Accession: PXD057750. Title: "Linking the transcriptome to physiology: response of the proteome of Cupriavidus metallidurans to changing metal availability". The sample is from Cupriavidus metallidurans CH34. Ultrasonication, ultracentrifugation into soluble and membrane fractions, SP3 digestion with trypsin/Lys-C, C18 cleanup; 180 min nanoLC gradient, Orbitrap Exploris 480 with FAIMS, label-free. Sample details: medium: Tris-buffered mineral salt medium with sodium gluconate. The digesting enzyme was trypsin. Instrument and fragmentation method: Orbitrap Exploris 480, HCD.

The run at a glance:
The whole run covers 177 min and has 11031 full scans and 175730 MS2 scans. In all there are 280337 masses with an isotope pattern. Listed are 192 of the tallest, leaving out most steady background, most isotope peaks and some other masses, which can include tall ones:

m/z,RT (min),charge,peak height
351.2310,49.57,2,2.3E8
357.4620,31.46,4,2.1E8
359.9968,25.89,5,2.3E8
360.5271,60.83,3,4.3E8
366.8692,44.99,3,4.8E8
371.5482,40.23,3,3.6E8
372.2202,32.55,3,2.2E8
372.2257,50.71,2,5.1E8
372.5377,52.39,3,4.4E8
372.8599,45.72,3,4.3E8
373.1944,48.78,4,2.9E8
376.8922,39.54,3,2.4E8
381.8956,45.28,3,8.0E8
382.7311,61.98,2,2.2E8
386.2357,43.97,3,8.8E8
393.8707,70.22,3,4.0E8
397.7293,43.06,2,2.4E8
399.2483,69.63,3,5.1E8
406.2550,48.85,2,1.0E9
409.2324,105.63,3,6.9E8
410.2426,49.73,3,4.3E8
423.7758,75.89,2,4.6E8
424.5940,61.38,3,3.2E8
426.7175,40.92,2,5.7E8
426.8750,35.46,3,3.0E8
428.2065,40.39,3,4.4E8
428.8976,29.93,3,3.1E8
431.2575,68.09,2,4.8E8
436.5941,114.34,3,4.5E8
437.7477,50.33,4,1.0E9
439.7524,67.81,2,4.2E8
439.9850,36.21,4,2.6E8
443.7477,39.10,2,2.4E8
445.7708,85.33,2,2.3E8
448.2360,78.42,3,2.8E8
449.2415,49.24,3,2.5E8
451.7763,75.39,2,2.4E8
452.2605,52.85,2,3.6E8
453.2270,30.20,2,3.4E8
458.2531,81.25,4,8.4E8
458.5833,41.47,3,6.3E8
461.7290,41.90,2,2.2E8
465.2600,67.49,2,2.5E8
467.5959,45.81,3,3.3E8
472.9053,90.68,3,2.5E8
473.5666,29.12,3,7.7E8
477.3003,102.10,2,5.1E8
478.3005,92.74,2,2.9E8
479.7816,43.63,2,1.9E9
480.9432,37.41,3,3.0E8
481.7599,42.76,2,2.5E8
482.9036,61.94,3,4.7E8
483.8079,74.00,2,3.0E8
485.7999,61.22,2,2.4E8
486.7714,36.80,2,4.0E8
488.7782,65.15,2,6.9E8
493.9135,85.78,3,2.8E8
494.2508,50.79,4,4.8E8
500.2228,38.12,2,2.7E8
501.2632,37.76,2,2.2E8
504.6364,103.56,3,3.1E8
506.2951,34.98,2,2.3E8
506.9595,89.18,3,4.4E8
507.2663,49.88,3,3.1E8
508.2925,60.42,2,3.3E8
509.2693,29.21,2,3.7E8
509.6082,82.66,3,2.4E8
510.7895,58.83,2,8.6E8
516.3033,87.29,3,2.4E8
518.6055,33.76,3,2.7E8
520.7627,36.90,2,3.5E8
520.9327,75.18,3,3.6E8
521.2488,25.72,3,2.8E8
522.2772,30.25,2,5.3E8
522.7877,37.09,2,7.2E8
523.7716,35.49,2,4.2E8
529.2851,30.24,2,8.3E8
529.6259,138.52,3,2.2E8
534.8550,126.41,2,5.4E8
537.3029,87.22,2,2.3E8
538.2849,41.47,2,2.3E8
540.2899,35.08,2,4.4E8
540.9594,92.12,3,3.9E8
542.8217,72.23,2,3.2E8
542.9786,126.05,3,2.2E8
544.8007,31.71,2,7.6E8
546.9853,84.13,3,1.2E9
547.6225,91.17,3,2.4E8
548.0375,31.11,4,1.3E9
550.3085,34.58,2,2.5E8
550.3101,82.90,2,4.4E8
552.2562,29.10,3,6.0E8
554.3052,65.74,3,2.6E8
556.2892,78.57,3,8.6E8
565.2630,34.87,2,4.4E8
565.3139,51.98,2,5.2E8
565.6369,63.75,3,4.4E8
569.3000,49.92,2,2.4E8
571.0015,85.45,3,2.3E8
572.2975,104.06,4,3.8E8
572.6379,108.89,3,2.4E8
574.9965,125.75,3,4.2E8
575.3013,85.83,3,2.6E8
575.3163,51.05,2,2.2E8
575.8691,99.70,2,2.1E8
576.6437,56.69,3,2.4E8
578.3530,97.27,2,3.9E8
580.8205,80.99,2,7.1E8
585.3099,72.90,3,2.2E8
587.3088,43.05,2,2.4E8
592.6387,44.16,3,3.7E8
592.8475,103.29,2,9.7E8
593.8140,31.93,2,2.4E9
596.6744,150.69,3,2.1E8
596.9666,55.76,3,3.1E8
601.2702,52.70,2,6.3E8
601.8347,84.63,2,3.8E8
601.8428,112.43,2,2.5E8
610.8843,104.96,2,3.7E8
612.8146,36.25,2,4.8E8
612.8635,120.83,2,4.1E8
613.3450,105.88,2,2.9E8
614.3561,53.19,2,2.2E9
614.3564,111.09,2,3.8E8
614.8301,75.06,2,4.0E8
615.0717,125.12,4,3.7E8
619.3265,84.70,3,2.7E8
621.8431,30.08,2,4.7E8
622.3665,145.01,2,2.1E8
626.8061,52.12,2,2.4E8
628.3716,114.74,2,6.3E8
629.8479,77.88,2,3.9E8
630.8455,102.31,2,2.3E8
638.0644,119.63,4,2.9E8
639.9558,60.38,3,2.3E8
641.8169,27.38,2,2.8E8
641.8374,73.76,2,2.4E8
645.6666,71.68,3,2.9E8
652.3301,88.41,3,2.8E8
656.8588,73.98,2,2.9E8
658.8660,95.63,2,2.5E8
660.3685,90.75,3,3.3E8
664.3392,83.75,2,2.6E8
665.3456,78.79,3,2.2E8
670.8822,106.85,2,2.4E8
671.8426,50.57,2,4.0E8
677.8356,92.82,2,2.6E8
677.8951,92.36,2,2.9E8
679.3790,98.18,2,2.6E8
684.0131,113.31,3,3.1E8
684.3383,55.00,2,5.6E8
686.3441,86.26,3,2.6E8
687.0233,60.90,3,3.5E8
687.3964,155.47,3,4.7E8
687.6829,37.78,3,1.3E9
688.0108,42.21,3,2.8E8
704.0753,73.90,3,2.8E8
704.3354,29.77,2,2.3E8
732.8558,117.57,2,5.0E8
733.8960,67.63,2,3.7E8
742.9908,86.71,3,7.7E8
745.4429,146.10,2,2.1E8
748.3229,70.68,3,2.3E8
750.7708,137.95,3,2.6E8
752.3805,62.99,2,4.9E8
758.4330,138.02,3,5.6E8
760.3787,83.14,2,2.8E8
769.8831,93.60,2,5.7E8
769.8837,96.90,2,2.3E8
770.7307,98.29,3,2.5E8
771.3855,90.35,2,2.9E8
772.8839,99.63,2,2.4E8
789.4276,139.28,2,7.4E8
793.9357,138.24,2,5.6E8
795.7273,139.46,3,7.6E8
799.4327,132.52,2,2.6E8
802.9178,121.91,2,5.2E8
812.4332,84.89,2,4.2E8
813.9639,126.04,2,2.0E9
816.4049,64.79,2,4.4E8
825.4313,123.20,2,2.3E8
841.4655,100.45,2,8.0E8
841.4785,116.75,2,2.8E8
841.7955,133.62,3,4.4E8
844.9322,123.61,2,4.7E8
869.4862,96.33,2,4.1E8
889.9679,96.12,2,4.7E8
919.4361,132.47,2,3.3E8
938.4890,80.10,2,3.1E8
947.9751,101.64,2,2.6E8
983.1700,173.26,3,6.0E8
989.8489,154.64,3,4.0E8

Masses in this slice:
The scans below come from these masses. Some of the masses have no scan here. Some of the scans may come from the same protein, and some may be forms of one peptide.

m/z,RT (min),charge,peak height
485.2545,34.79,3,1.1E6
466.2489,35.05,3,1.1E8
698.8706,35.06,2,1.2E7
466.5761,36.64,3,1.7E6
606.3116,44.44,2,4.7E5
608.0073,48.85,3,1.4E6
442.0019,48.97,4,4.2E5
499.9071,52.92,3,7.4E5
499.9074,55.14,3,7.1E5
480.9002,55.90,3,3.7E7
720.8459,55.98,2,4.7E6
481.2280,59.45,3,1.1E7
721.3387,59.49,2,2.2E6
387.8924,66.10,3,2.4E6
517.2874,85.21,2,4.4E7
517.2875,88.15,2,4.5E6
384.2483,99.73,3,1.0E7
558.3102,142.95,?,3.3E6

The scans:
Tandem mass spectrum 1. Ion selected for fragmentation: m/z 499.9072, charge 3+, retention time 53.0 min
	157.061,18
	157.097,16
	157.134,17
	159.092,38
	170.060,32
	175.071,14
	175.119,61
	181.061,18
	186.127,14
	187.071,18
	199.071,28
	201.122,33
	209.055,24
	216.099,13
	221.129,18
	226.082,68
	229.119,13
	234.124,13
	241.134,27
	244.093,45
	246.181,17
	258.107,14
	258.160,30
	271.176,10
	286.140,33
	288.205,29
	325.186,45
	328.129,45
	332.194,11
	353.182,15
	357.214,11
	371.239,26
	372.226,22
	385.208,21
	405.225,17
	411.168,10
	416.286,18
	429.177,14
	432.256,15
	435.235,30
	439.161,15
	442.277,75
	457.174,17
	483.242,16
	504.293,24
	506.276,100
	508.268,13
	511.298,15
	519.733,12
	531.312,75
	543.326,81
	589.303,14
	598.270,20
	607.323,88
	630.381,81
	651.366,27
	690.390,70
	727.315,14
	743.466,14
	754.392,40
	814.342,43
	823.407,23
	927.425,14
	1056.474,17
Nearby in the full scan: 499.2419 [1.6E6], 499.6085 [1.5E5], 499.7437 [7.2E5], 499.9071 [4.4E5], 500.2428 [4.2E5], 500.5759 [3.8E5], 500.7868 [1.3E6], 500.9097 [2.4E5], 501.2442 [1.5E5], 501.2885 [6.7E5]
Interpretation: WVGVELSEDNH[Carbamidomethyl]R
Match confidence: possible, 40%
Next best: -
Peaks accounted for: 175.119 y1; 814.342 y6; 159.092 immonium W; 258.160 a2; 598.270 y4; 1056.474 y8; 483.242 y3; 727.315 y5; 927.425 y7; 519.733 y8-H2O^2

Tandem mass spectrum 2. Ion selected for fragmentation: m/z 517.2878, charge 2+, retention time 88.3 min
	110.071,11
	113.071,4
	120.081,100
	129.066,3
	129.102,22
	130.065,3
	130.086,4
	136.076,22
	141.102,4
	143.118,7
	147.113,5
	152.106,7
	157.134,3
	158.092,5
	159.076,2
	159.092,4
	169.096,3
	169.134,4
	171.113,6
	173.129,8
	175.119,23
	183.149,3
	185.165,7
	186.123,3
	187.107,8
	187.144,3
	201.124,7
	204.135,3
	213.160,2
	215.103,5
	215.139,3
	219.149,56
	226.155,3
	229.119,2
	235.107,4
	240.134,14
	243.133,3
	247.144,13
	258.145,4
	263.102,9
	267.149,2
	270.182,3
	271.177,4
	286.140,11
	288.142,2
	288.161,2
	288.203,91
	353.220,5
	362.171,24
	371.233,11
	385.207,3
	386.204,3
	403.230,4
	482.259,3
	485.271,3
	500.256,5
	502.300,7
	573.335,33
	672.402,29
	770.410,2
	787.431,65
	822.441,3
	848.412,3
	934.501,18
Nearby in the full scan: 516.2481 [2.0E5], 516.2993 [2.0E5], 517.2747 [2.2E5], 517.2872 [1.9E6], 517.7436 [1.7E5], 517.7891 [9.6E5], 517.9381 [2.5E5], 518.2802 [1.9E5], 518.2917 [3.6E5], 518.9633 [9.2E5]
Interpretation: VFDVAVDIR
Match confidence: confident, 99%
Next best: -
Peaks accounted for: 120.081 immonium F; 288.203 y2; 787.431 y7; 219.149 a2; 573.335 y5; 672.402 y6; 362.171 b3; 175.119 y1; 934.501 y8; 247.144 b2; 286.140 int. DVA; 263.102 int. FD; 187.107 int. DV-CO; 143.118 int. VA-CO; 502.300 y4; 201.124 int. DI-CO; 171.113 int. VA; 158.092 y1-NH3; 215.103 int. DV; 235.107 int. FD-CO; 403.230 y3; 271.177 y2-NH3; 386.204 y3-NH3; 385.207 int. DVAV; 270.182 int. VAV; 485.271 y4-NH3; 770.410 y7-NH3; 229.119 int. DI

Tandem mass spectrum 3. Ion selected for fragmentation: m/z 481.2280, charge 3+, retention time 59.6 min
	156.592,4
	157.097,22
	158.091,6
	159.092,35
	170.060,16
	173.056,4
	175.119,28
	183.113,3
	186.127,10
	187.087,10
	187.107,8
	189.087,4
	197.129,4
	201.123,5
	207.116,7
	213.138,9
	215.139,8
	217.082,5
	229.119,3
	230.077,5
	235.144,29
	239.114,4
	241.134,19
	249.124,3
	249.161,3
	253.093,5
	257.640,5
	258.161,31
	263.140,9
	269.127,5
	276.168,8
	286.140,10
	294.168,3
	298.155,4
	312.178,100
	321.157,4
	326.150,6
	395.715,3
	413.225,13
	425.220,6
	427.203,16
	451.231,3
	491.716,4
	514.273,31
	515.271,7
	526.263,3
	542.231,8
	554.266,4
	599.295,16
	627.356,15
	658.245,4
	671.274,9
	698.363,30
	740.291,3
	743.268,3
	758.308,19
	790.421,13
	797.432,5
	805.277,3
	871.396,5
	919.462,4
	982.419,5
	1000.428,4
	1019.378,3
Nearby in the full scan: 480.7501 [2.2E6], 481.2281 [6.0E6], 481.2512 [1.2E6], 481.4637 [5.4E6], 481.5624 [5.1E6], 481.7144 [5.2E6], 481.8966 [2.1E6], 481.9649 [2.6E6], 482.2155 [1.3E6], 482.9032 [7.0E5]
Interpretation: WVGVELSEDN[Deamidated]HR
Match confidence: confident, 99%
Next best: -
Peaks accounted for: 312.178 y2; 159.092 immonium W; 258.161 a2; 175.119 y1; 157.097 int. VG; 758.308 y6; 427.203 y3; 286.140 int. GVE; 671.274 y5; 542.231 y4; 158.091 y1-NH3; 871.396 y7; 217.082 int. SE; 201.123 int. LS; 982.419 y8-H2O; 253.093 int. N[Deamidated]H; 189.087 int. SE-CO; 156.592 y2^2; 1000.428 y8; 491.716 y8-H2O^2; 740.291 y6-H2O; 294.168 y2-H2O; 183.113 int. LS-H2O; 229.119 int. VE

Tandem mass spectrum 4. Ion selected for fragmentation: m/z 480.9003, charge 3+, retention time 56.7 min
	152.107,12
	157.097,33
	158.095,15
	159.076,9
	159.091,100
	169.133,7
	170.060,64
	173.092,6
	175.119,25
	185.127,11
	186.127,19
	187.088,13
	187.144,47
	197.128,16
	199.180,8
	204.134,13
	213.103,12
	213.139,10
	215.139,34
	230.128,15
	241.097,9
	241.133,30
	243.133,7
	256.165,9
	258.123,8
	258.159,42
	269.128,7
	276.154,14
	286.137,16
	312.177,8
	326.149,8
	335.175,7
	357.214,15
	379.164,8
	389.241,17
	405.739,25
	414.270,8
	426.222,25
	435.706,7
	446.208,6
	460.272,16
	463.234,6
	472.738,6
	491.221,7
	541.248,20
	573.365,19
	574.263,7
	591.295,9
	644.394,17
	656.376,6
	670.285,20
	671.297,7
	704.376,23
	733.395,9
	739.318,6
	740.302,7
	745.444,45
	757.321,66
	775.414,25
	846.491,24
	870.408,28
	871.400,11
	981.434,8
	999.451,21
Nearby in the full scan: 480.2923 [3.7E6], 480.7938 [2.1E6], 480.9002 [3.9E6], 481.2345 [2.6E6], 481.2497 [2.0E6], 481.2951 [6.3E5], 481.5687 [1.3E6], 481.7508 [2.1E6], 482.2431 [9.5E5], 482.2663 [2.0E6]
Relative to scan 3, the neutral mass is about 0.98 Da lighter. Shared peaks include scan 3's y1 and y2. Shifted by that mass: scan 3's y3 to 426.222, y4 to 541.248, y5 to 670.285, y6 to 757.321, y7 to 870.408.
Interpretation: WVGVELSEDNHR
Match confidence: confident, 99%
Next best: -
Peaks accounted for: 159.091 immonium W; 757.321 y6; 258.159 a2; 870.408 y7; 426.222 y3; 175.119 y1; 999.451 y8; 541.248 y4; 670.285 y5; 286.137 int. GVE; 158.095 y1-NH3; 256.165 int. VGV; 981.434 y8-H2O; 379.164 y6^2; 312.177 y2; 740.302 y6-NH3; 491.221 y8-H2O^2; 435.706 y7^2; 739.318 y6-H2O
Likely interfering peptide: LTTALALEK, 2+, precursor 480.29. Ions: 215.139 b2; 276.154 y2; 389.241 y3; 573.365 y5; 644.394 y6; 745.444 y7; 846.491 y8

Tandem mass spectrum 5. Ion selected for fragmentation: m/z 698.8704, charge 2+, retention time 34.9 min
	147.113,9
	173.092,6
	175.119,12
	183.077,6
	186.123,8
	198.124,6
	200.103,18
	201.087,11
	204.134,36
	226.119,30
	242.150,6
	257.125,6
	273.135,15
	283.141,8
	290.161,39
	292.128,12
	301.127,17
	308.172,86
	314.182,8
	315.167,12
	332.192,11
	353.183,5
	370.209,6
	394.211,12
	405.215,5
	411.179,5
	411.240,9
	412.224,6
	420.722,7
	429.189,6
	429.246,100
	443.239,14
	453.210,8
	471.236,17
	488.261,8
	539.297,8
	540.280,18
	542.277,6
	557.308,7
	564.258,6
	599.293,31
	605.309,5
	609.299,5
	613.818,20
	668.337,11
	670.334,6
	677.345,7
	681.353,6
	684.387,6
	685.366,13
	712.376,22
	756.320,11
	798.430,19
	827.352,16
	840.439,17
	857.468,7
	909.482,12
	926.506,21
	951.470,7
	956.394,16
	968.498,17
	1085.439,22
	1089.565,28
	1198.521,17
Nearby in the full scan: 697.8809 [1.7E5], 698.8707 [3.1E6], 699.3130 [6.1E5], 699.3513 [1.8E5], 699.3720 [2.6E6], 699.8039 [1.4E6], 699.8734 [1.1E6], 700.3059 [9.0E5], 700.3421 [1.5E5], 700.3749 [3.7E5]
Interpretation: GLHYQIQQPQGK
Match confidence: confident, 99%
Next best: -
Peaks accounted for: 429.246 y4; 308.172 b3; 290.161 b3-H2O; 204.134 y2; 599.293 b5; 226.119 int. QP; 1089.565 y9; 712.376 b6; 926.506 y8; 613.818 y10^2; 540.280 y5-NH3; 968.498 b8; 840.439 b7; 471.236 b4; 443.239 a4; 685.366 y6; 292.128 int. YQ; 909.482 y8-NH3; 315.167 y3-NH3; 668.337 y6-NH3; 332.192 y3; 147.113 y1; 283.141 int. PQG; 186.123 y2-H2O; 314.182 y3-H2O; 420.722 b7^2; 557.308 y5; 951.470 b8-NH3; 198.124 int. QP-CO; 684.387 a6; 429.189 int. HYQ; 370.209 int. QIQ; 242.150 int. QI; 257.125 int. QQ; 405.215 int. YQI; 605.309 y10-NH3^2
Likely interfering peptide: AQIEEATSDYDR, 2+, precursor 699.31. Ions: 175.119 y1; 200.103 b2; 453.210 y3; 756.320 y6; 827.352 y7; 956.394 y8; 1085.439 y9; 1198.521 y10

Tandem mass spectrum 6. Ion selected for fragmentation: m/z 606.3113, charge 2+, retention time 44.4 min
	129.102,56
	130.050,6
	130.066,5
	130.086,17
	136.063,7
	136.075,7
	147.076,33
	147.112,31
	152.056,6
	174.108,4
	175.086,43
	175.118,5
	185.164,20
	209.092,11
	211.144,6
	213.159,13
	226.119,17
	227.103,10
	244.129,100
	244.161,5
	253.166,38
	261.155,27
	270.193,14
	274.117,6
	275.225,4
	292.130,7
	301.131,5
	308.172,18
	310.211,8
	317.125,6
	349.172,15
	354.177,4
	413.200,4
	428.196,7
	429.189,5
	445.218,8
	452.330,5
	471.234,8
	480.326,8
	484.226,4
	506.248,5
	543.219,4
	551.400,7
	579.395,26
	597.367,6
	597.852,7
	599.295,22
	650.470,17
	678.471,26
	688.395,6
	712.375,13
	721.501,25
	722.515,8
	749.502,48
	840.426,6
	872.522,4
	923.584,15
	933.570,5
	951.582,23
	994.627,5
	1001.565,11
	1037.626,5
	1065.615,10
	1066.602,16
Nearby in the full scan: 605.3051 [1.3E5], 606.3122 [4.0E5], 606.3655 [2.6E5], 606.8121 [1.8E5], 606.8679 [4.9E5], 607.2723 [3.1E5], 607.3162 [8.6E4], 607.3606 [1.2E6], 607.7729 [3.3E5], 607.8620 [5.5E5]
Relative to scan 5, the neutral mass is about 185.12 Da lighter. Recurring here: that scan's b3, b4, b5, b6 and b7. Shifted by that mass: scan 5's y3 to 147.076 (y1 here), y4 to 244.129 (y2 here).
Interpretation: GLHYQIQQPQ
Match confidence: confident, 99%
Next best: -
Peaks accounted for: 244.129 y2; 147.076 y1; 599.295 b5; 308.172 b3; 226.119 y2-H2O; 712.375 b6; 227.103 y2-NH3; 471.234 b4; 136.075 immonium Y; 130.050 y1-NH3; 840.426 b7; 429.189 int. HYQ; 354.177 y3-H2O

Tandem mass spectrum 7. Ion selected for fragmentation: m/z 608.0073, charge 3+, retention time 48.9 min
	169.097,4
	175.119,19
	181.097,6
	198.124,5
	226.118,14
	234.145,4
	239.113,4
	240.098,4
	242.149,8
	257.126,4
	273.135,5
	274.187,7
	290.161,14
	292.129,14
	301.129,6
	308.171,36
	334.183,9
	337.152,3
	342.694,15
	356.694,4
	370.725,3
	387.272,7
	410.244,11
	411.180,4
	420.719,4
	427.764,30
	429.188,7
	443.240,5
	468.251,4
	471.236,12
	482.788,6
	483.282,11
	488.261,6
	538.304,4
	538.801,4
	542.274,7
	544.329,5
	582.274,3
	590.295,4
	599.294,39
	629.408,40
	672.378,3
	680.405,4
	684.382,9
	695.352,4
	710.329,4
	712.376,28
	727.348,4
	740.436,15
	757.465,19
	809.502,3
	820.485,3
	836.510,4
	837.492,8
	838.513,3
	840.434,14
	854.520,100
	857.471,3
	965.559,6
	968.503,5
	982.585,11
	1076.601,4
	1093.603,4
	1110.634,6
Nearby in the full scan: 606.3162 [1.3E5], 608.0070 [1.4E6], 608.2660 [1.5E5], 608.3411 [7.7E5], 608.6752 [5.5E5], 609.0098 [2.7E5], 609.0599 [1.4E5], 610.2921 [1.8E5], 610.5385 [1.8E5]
Relative to scan 5, this peptide measures about 425.27 Da heavier. The peaks in common include that scan's b3, b4, b5, b6, b7, b7^2 and b8. Moved by the same mass: scan 5's y2 to 629.408 (y5 here), y3 to 757.465 (y6 here), y4 to 854.520 (y7 here), y5 to 982.585 (y8 here), y6 to 1110.634 (y9 here).
Interpretation: GLHYQIQQPQGK[Carbamidomethyl]LVR
Match confidence: likely, 75%
Next best: -
Peaks accounted for: 854.520 y7; 629.408 y5; 599.294 b5; 308.171 b3; 427.764 y7^2; 712.376 b6; 175.119 y1; 757.465 y6; 740.436 y6-NH3; 226.118 int. QP; 840.434 b7; 292.129 int. YQ; 290.161 b3-H2O; 471.236 b4; 982.585 y8; 483.282 y8-NH3^2; 684.382 a6; 837.492 y7-NH3; 242.149 int. QI; 542.274 int. LHYQ; 387.272 y3; 429.188 int. HYQ; 274.187 y2; 965.559 y8-NH3; 301.129 int. HY; 1110.634 y9; 968.503 b8; 443.240 a4; 198.124 int. QP-CO; 273.135 int. HY-CO; 1093.603 y9-NH3; 420.719 b7^2; 695.352 b6-NH3; 356.694 b6^2; 680.405 int. PQGK[Carbamidomethyl]LV; 257.126 int. QQ; 370.725 y6-NH3^2

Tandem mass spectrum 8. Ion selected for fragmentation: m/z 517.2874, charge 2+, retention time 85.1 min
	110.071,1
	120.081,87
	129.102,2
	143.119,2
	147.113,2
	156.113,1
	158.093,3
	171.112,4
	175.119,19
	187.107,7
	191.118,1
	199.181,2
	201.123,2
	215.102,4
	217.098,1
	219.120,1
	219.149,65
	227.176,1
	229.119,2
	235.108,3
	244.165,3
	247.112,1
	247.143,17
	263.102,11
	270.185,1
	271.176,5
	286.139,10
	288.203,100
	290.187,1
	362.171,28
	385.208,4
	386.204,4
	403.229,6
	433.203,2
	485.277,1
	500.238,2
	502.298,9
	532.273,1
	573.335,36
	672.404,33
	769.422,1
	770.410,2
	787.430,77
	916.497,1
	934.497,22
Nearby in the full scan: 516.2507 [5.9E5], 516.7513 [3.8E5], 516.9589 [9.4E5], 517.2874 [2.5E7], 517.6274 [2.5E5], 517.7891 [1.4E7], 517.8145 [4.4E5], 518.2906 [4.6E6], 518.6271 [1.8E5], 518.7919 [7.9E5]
Same precursor as scan 2, but 3 min earlier. The peaks in common include that scan's y1, y2, y3, y4, y5, y6, y7 and y8.
Interpretation: VFDVAVDIR
Match confidence: confident, 99%
Next best: -
Peaks accounted for: 288.203 y2; 120.081 immonium F; 787.430 y7; 219.149 a2; 573.335 y5; 672.404 y6; 362.171 b3; 934.497 y8; 175.119 y1; 247.143 b2; 263.102 int. FD; 286.139 int. DVA; 502.298 y4; 187.107 int. DV-CO; 403.229 y3; 271.176 y2-NH3; 386.204 y3-NH3; 215.102 int. DV; 171.112 int. VA; 385.208 int. DVAV; 235.108 int. FD-CO; 158.093 y1-NH3; 770.410 y7-NH3; 229.119 int. DI; 143.119 int. VA-CO; 201.123 int. DI-CO; 916.497 y8-H2O; 532.273 b5; 769.422 y7-H2O

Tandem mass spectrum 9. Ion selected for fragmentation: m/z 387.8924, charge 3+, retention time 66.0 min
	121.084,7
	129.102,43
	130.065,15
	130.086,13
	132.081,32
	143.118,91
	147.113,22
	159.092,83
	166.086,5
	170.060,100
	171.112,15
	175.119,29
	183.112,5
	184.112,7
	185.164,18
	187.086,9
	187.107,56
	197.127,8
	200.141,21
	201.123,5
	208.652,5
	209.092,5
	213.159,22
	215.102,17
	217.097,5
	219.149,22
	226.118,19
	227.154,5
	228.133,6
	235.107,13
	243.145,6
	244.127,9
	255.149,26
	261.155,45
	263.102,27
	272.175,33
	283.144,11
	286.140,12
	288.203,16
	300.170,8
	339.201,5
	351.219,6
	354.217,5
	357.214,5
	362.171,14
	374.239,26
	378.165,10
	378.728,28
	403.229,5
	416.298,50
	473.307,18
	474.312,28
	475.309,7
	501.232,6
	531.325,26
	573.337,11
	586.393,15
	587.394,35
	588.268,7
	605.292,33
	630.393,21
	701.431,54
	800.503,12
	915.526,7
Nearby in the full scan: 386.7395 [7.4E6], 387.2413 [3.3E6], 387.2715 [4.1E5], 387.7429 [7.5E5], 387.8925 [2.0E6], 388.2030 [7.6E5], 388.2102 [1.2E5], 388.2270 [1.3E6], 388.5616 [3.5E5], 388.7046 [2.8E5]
Compared with scan 2, this peptide measures about 128.09 Da heavier. Recurring here: that scan's b3. Shifted by that mass: scan 2's y2 to 416.298 (y3 here), y3 to 531.325 (y4 here), y4 to 630.393 (y5 here), y5 to 701.431 (y6 here), y6 to 800.503 (y7 here).
Interpretation: VFDVAVDIRK
Match confidence: confident, 99%
Next best: -
Peaks accounted for: 701.431 y6; 416.298 y3; 129.102 y1-H2O; 531.325 y4; 219.149 a2; 147.113 y1; 630.393 y5; 200.141 y3-NH3^2; 362.171 b3; 130.086 y1-NH3; 286.140 int. DVA; 800.503 y7; 915.526 y8; 351.219 y6^2; 208.652 y3^2

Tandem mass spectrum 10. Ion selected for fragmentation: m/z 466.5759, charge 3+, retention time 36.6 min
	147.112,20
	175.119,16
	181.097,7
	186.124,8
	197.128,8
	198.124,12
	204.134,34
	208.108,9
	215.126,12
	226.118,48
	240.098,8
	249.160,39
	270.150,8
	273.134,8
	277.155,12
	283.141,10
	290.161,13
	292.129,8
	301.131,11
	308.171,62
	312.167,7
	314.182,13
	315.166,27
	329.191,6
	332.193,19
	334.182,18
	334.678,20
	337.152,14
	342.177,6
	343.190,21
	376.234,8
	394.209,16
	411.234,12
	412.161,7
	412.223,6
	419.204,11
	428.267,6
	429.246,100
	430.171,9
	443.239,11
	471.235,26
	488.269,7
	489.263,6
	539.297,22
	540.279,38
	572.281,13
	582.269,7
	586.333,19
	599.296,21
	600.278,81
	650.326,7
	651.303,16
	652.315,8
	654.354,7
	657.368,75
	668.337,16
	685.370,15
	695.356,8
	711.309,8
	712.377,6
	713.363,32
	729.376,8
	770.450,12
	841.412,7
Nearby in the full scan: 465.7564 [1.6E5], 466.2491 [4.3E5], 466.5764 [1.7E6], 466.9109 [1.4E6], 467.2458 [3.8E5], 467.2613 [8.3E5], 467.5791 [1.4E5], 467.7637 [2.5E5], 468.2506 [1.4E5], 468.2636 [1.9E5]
Against scan 5, this peptide measures about 0.98 Da heavier. The peaks in common include that scan's b3, b4, y1, y2, y3 and y4. Shifted by that mass: scan 5's b5 to 600.278, b6 to 713.363.
Interpretation: GLHYQ[Deamidated]IQQPQGK
Match confidence: confident, 98%
Next best: -
Peaks accounted for: 429.246 y4; 600.278 b5; 308.171 b3; 226.118 int. QP; 540.279 y5-NH3; 204.134 y2; 713.363 b6; 315.166 y3-NH3; 471.235 b4; 147.112 y1; 332.193 y3; 668.337 y6-NH3; 685.370 a6; 572.281 a5; 290.161 b3-H2O; 314.182 y3-H2O; 215.126 y4^2; 411.234 y4-H2O; 198.124 int. QP-CO; 301.131 int. HY; 443.239 a4; 283.141 int. PQG; 430.171 int. HYQ[Deamidated]; 695.356 b6-H2O; 273.134 int. HY-CO; 186.124 y2-H2O; 292.129 b5-NH3^2; 582.269 b5-H2O; 412.223 y4-NH3

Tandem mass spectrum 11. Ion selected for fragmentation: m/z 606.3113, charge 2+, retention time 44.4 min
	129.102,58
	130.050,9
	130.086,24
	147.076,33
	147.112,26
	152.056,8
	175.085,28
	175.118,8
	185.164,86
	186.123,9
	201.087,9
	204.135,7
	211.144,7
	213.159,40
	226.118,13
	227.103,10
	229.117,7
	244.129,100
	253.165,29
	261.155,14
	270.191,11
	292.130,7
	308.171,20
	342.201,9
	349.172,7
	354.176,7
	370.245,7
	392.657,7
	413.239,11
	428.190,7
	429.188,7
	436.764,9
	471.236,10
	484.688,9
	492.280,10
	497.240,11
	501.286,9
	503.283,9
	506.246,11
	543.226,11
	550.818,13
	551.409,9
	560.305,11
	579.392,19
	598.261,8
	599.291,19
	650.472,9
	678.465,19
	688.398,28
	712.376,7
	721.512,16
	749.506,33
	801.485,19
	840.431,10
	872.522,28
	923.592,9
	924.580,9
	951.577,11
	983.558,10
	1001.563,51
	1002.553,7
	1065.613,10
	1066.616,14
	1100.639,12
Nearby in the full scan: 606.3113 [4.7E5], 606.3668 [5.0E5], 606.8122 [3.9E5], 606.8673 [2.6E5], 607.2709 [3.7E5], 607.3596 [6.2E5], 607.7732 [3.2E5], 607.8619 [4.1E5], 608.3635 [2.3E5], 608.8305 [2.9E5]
The same precursor as scan 6 and at about the same time. The peaks in common include scan 6's b3, b4, b5, b6, b7, y1 and y2.
Interpretation: GLHYQIQQPQ
Match confidence: confident, 99%
Next best: -
Peaks accounted for: 244.129 y2; 147.076 y1; 308.171 b3; 599.291 b5; 226.118 y2-H2O; 471.236 b4; 227.103 y2-NH3; 840.431 b7; 130.050 y1-NH3; 712.376 b6; 354.176 y3-H2O

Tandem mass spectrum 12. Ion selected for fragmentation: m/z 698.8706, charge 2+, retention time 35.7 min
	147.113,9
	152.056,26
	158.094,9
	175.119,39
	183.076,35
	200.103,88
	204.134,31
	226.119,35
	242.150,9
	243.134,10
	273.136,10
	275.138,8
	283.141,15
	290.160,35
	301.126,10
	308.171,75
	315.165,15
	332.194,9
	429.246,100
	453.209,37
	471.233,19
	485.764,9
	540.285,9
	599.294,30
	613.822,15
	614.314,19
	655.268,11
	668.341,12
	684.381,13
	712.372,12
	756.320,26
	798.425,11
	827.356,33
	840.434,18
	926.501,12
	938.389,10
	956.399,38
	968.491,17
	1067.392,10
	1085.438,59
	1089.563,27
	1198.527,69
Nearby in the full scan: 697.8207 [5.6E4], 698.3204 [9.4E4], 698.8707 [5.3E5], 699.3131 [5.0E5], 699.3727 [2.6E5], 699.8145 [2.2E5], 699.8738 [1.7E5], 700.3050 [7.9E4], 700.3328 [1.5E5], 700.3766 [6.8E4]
Same precursor as scan 5. Shared peaks include scan 5's b8, y1, y2, y3, y4, y8, y9 and y10^2.
Interpretation: GLHYQIQQPQGK
Match confidence: confident, 99%
Next best: -
Peaks accounted for: 429.246 y4; 308.171 b3; 226.119 int. QP; 290.160 b3-H2O; 204.134 y2; 599.294 b5; 1089.563 y9; 471.233 b4; 840.434 b7; 968.491 b8; 613.822 y10^2; 315.165 y3-NH3; 283.141 int. PQG; 684.381 a6; 712.372 b6; 926.501 y8; 668.341 y6-NH3; 540.285 y5-NH3; 242.150 int. QI; 332.194 y3; 147.113 y1
Likely interfering peptide: AQIEEATSDYDR, 2+, precursor 699.31. Ions: 175.119 y1; 200.103 b2; 453.209 y3; 655.268 y5; 756.320 y6; 827.356 y7; 956.399 y8; 1085.438 y9; 1198.527 y10

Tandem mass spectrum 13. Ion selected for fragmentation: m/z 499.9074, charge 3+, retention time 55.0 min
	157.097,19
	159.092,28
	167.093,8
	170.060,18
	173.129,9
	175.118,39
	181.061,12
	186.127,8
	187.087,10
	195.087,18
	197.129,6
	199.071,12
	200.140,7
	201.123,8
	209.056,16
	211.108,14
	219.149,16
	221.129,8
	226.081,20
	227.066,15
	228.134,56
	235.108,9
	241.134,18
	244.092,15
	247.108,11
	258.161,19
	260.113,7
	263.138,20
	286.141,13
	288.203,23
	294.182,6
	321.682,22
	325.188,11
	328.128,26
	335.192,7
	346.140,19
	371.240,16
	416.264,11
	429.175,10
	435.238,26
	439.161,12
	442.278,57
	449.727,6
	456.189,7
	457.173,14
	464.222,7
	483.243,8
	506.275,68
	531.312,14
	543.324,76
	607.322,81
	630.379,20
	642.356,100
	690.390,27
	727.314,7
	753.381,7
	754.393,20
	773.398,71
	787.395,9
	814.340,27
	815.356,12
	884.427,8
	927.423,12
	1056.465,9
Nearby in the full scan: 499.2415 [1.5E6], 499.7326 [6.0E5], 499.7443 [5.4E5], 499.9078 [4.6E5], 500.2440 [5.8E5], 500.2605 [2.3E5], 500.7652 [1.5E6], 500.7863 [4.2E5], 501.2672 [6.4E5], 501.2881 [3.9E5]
Interpretation: WVGVELSEDNH[Carbamidomethyl]R
Match confidence: possible, 40%
Next best: -
Peaks accounted for: 175.118 y1; 159.092 immonium W; 814.340 y6; 258.161 a2; 927.423 y7; 1056.465 y8; 483.243 y3; 464.222 y7^2; 727.314 y5

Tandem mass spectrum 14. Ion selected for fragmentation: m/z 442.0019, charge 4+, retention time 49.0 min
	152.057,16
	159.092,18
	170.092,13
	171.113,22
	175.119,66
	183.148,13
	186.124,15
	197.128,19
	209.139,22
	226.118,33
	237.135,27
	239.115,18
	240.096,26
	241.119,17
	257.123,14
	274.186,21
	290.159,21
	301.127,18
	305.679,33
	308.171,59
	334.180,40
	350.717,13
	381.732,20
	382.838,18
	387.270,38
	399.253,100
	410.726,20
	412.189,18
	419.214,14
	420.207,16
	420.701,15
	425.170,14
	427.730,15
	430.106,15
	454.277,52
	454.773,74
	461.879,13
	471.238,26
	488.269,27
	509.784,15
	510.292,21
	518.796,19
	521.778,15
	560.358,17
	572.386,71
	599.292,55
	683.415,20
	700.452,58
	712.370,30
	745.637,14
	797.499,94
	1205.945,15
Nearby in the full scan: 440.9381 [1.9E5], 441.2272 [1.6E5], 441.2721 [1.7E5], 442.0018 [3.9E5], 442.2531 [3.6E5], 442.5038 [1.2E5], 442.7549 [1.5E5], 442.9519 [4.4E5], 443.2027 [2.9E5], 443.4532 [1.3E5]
Compared with scan 12, this peptide measures about 368.25 Da heavier. Shared peaks include that scan's b3, b4, b5 and b6. Moved by the same mass: scan 12's y2 to 572.386 (y5 here), y3 to 700.452 (y6 here), y4 to 797.499 (y7 here).
Interpretation: GLHYQIQQPQGKLVR
Match confidence: confident, 99%
Next best: -
Peaks accounted for: 399.253 y7^2; 797.499 y7; 454.773 y8-NH3^2; 572.386 y5; 175.119 y1; 308.171 b3; 700.452 y6; 599.292 b5; 387.270 y3; 226.118 int. QP; 712.370 b6; 471.238 b4; 171.113 b2; 274.186 y2; 290.159 b3-H2O; 683.415 y6-NH3; 518.796 y9-NH3^2; 301.127 int. HY; 186.124 int. GK; 257.123 int. QQ

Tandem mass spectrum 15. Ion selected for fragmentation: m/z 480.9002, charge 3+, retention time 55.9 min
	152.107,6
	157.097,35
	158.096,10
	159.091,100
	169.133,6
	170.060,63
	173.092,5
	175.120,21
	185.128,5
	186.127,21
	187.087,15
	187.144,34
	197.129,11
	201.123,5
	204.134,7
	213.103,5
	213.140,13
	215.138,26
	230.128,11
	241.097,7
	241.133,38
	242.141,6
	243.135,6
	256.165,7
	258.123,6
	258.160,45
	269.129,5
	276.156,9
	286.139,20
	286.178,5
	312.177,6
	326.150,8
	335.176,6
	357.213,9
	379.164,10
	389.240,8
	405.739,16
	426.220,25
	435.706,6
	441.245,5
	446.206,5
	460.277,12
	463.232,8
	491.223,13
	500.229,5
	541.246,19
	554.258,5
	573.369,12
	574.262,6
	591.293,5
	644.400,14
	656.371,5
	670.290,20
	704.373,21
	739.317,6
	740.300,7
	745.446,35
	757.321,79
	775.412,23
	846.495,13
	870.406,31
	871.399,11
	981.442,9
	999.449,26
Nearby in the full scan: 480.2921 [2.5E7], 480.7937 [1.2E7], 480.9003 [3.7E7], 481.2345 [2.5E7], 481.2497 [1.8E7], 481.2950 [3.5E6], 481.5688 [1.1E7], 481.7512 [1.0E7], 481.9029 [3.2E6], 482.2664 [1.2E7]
Same precursor as scan 4. Shared peaks include that scan's y3, y4, y5, y6, y6^2, y7, y7^2 and y8.
Interpretation: WVGVELSEDNHR
Match confidence: confident, 99%
Next best: -
Peaks accounted for: 159.091 immonium W; 757.321 y6; 258.160 a2; 157.097 int. VG; 870.406 y7; 999.449 y8; 426.220 y3; 175.120 y1; 670.290 y5; 286.139 int. GVE; 541.246 y4; 491.223 y8-H2O^2; 379.164 y6^2; 981.442 y8-H2O; 256.165 int. VGV; 740.300 y6-NH3; 243.135 int. EL; 739.317 y6-H2O; 435.706 y7^2; 312.177 y2; 201.123 int. LS; 500.229 y8^2
Likely interfering peptide: LTTALALEK, 2+, precursor 480.29. Ions: 215.138 b2; 276.156 y2; 389.240 y3; 460.277 y4; 644.400 y6; 745.446 y7; 846.495 y8

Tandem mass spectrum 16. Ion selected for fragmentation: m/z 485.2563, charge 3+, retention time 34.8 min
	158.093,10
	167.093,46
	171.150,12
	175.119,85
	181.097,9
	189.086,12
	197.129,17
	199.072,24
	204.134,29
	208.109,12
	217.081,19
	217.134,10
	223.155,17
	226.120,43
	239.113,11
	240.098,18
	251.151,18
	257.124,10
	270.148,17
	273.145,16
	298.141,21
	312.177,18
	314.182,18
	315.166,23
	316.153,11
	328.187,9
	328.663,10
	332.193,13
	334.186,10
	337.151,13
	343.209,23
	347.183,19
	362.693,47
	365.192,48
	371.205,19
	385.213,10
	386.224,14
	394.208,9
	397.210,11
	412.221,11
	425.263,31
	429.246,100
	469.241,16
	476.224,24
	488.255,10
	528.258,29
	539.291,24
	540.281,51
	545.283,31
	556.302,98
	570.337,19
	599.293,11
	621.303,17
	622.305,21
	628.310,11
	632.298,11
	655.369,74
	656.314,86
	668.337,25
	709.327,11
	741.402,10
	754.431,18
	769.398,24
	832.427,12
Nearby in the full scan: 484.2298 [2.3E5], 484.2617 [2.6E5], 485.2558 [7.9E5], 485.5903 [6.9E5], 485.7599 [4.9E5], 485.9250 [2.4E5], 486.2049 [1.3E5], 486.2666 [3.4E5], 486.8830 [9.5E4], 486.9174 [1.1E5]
Compared with scan 12, this peptide measures about 57.02 Da heavier. Shared peaks include that scan's y2, y3 and y4. Shifted by that mass: scan 12's b3 to 365.192, b4 to 528.258, b5 to 656.314, b6 to 769.398.
Interpretation: [Carbamidomethyl]-GLHYQIQQPQGK
Match confidence: possible, 50%
Next best: GLH[Carbamidomethyl]YQIQQPQGK, unlikely, 20%
Fragments explained for the leading candidate: 429.246 y4; 656.314 b5; 540.281 y5-NH3; 365.192 b3; 545.283 y9^2; 204.134 y2; 528.258 b4; 668.337 y6-NH3; 769.398 b6; 315.166 y3-NH3; 347.183 b3-H2O; 314.182 y3-H2O; 332.193 y3; 412.221 y4-NH3; 741.402 a6; 328.663 b5^2

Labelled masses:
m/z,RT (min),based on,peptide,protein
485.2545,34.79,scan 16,[Carbamidomethyl]-GLHYQIQQPQGK (uncertain),"rfbC, if the peptide is right"
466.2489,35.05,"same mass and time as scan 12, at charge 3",GLHYQIQQPQGK,rfbC
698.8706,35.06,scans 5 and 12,GLHYQIQQPQGK,rfbC
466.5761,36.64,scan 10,GLHYQ[Deamidated]IQQPQGK,rfbC
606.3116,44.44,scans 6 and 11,GLHYQIQQPQ,rfbC
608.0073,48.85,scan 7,GLHYQIQQPQGK[Carbamidomethyl]LVR (uncertain),"rfbC, if the peptide is right"
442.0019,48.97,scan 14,GLHYQIQQPQGKLVR,rfbC
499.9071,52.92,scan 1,WVGVELSEDNH[Carbamidomethyl]R (only a guess),"rfbC, if the peptide is right"
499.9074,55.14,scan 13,WVGVELSEDNH[Carbamidomethyl]R (only a guess),"rfbC, if the peptide is right"
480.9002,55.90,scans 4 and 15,WVGVELSEDNHR,rfbC
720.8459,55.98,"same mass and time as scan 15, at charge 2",WVGVELSEDNHR,rfbC
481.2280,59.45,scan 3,WVGVELSEDN[Deamidated]HR,rfbC
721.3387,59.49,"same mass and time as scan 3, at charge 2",WVGVELSEDN[Deamidated]HR,rfbC
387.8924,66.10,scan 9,VFDVAVDIRK,rfbC
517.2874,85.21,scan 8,VFDVAVDIR,rfbC
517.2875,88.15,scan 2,VFDVAVDIR,rfbC
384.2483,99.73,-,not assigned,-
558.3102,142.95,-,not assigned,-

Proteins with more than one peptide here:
- Scans 2, 3, 4, 5, 6, 8, 9, 10, 11, 12, 14 and 15: 6 peptides of dTDP-4-dehydrorhamnose 3,5-epimerase (rfbC, Q1LJS1). These scans cover residues 62-76, 82-91 and 99-110 of its 184 residues. Scans 1, 7, 13 and 16 may belong here too.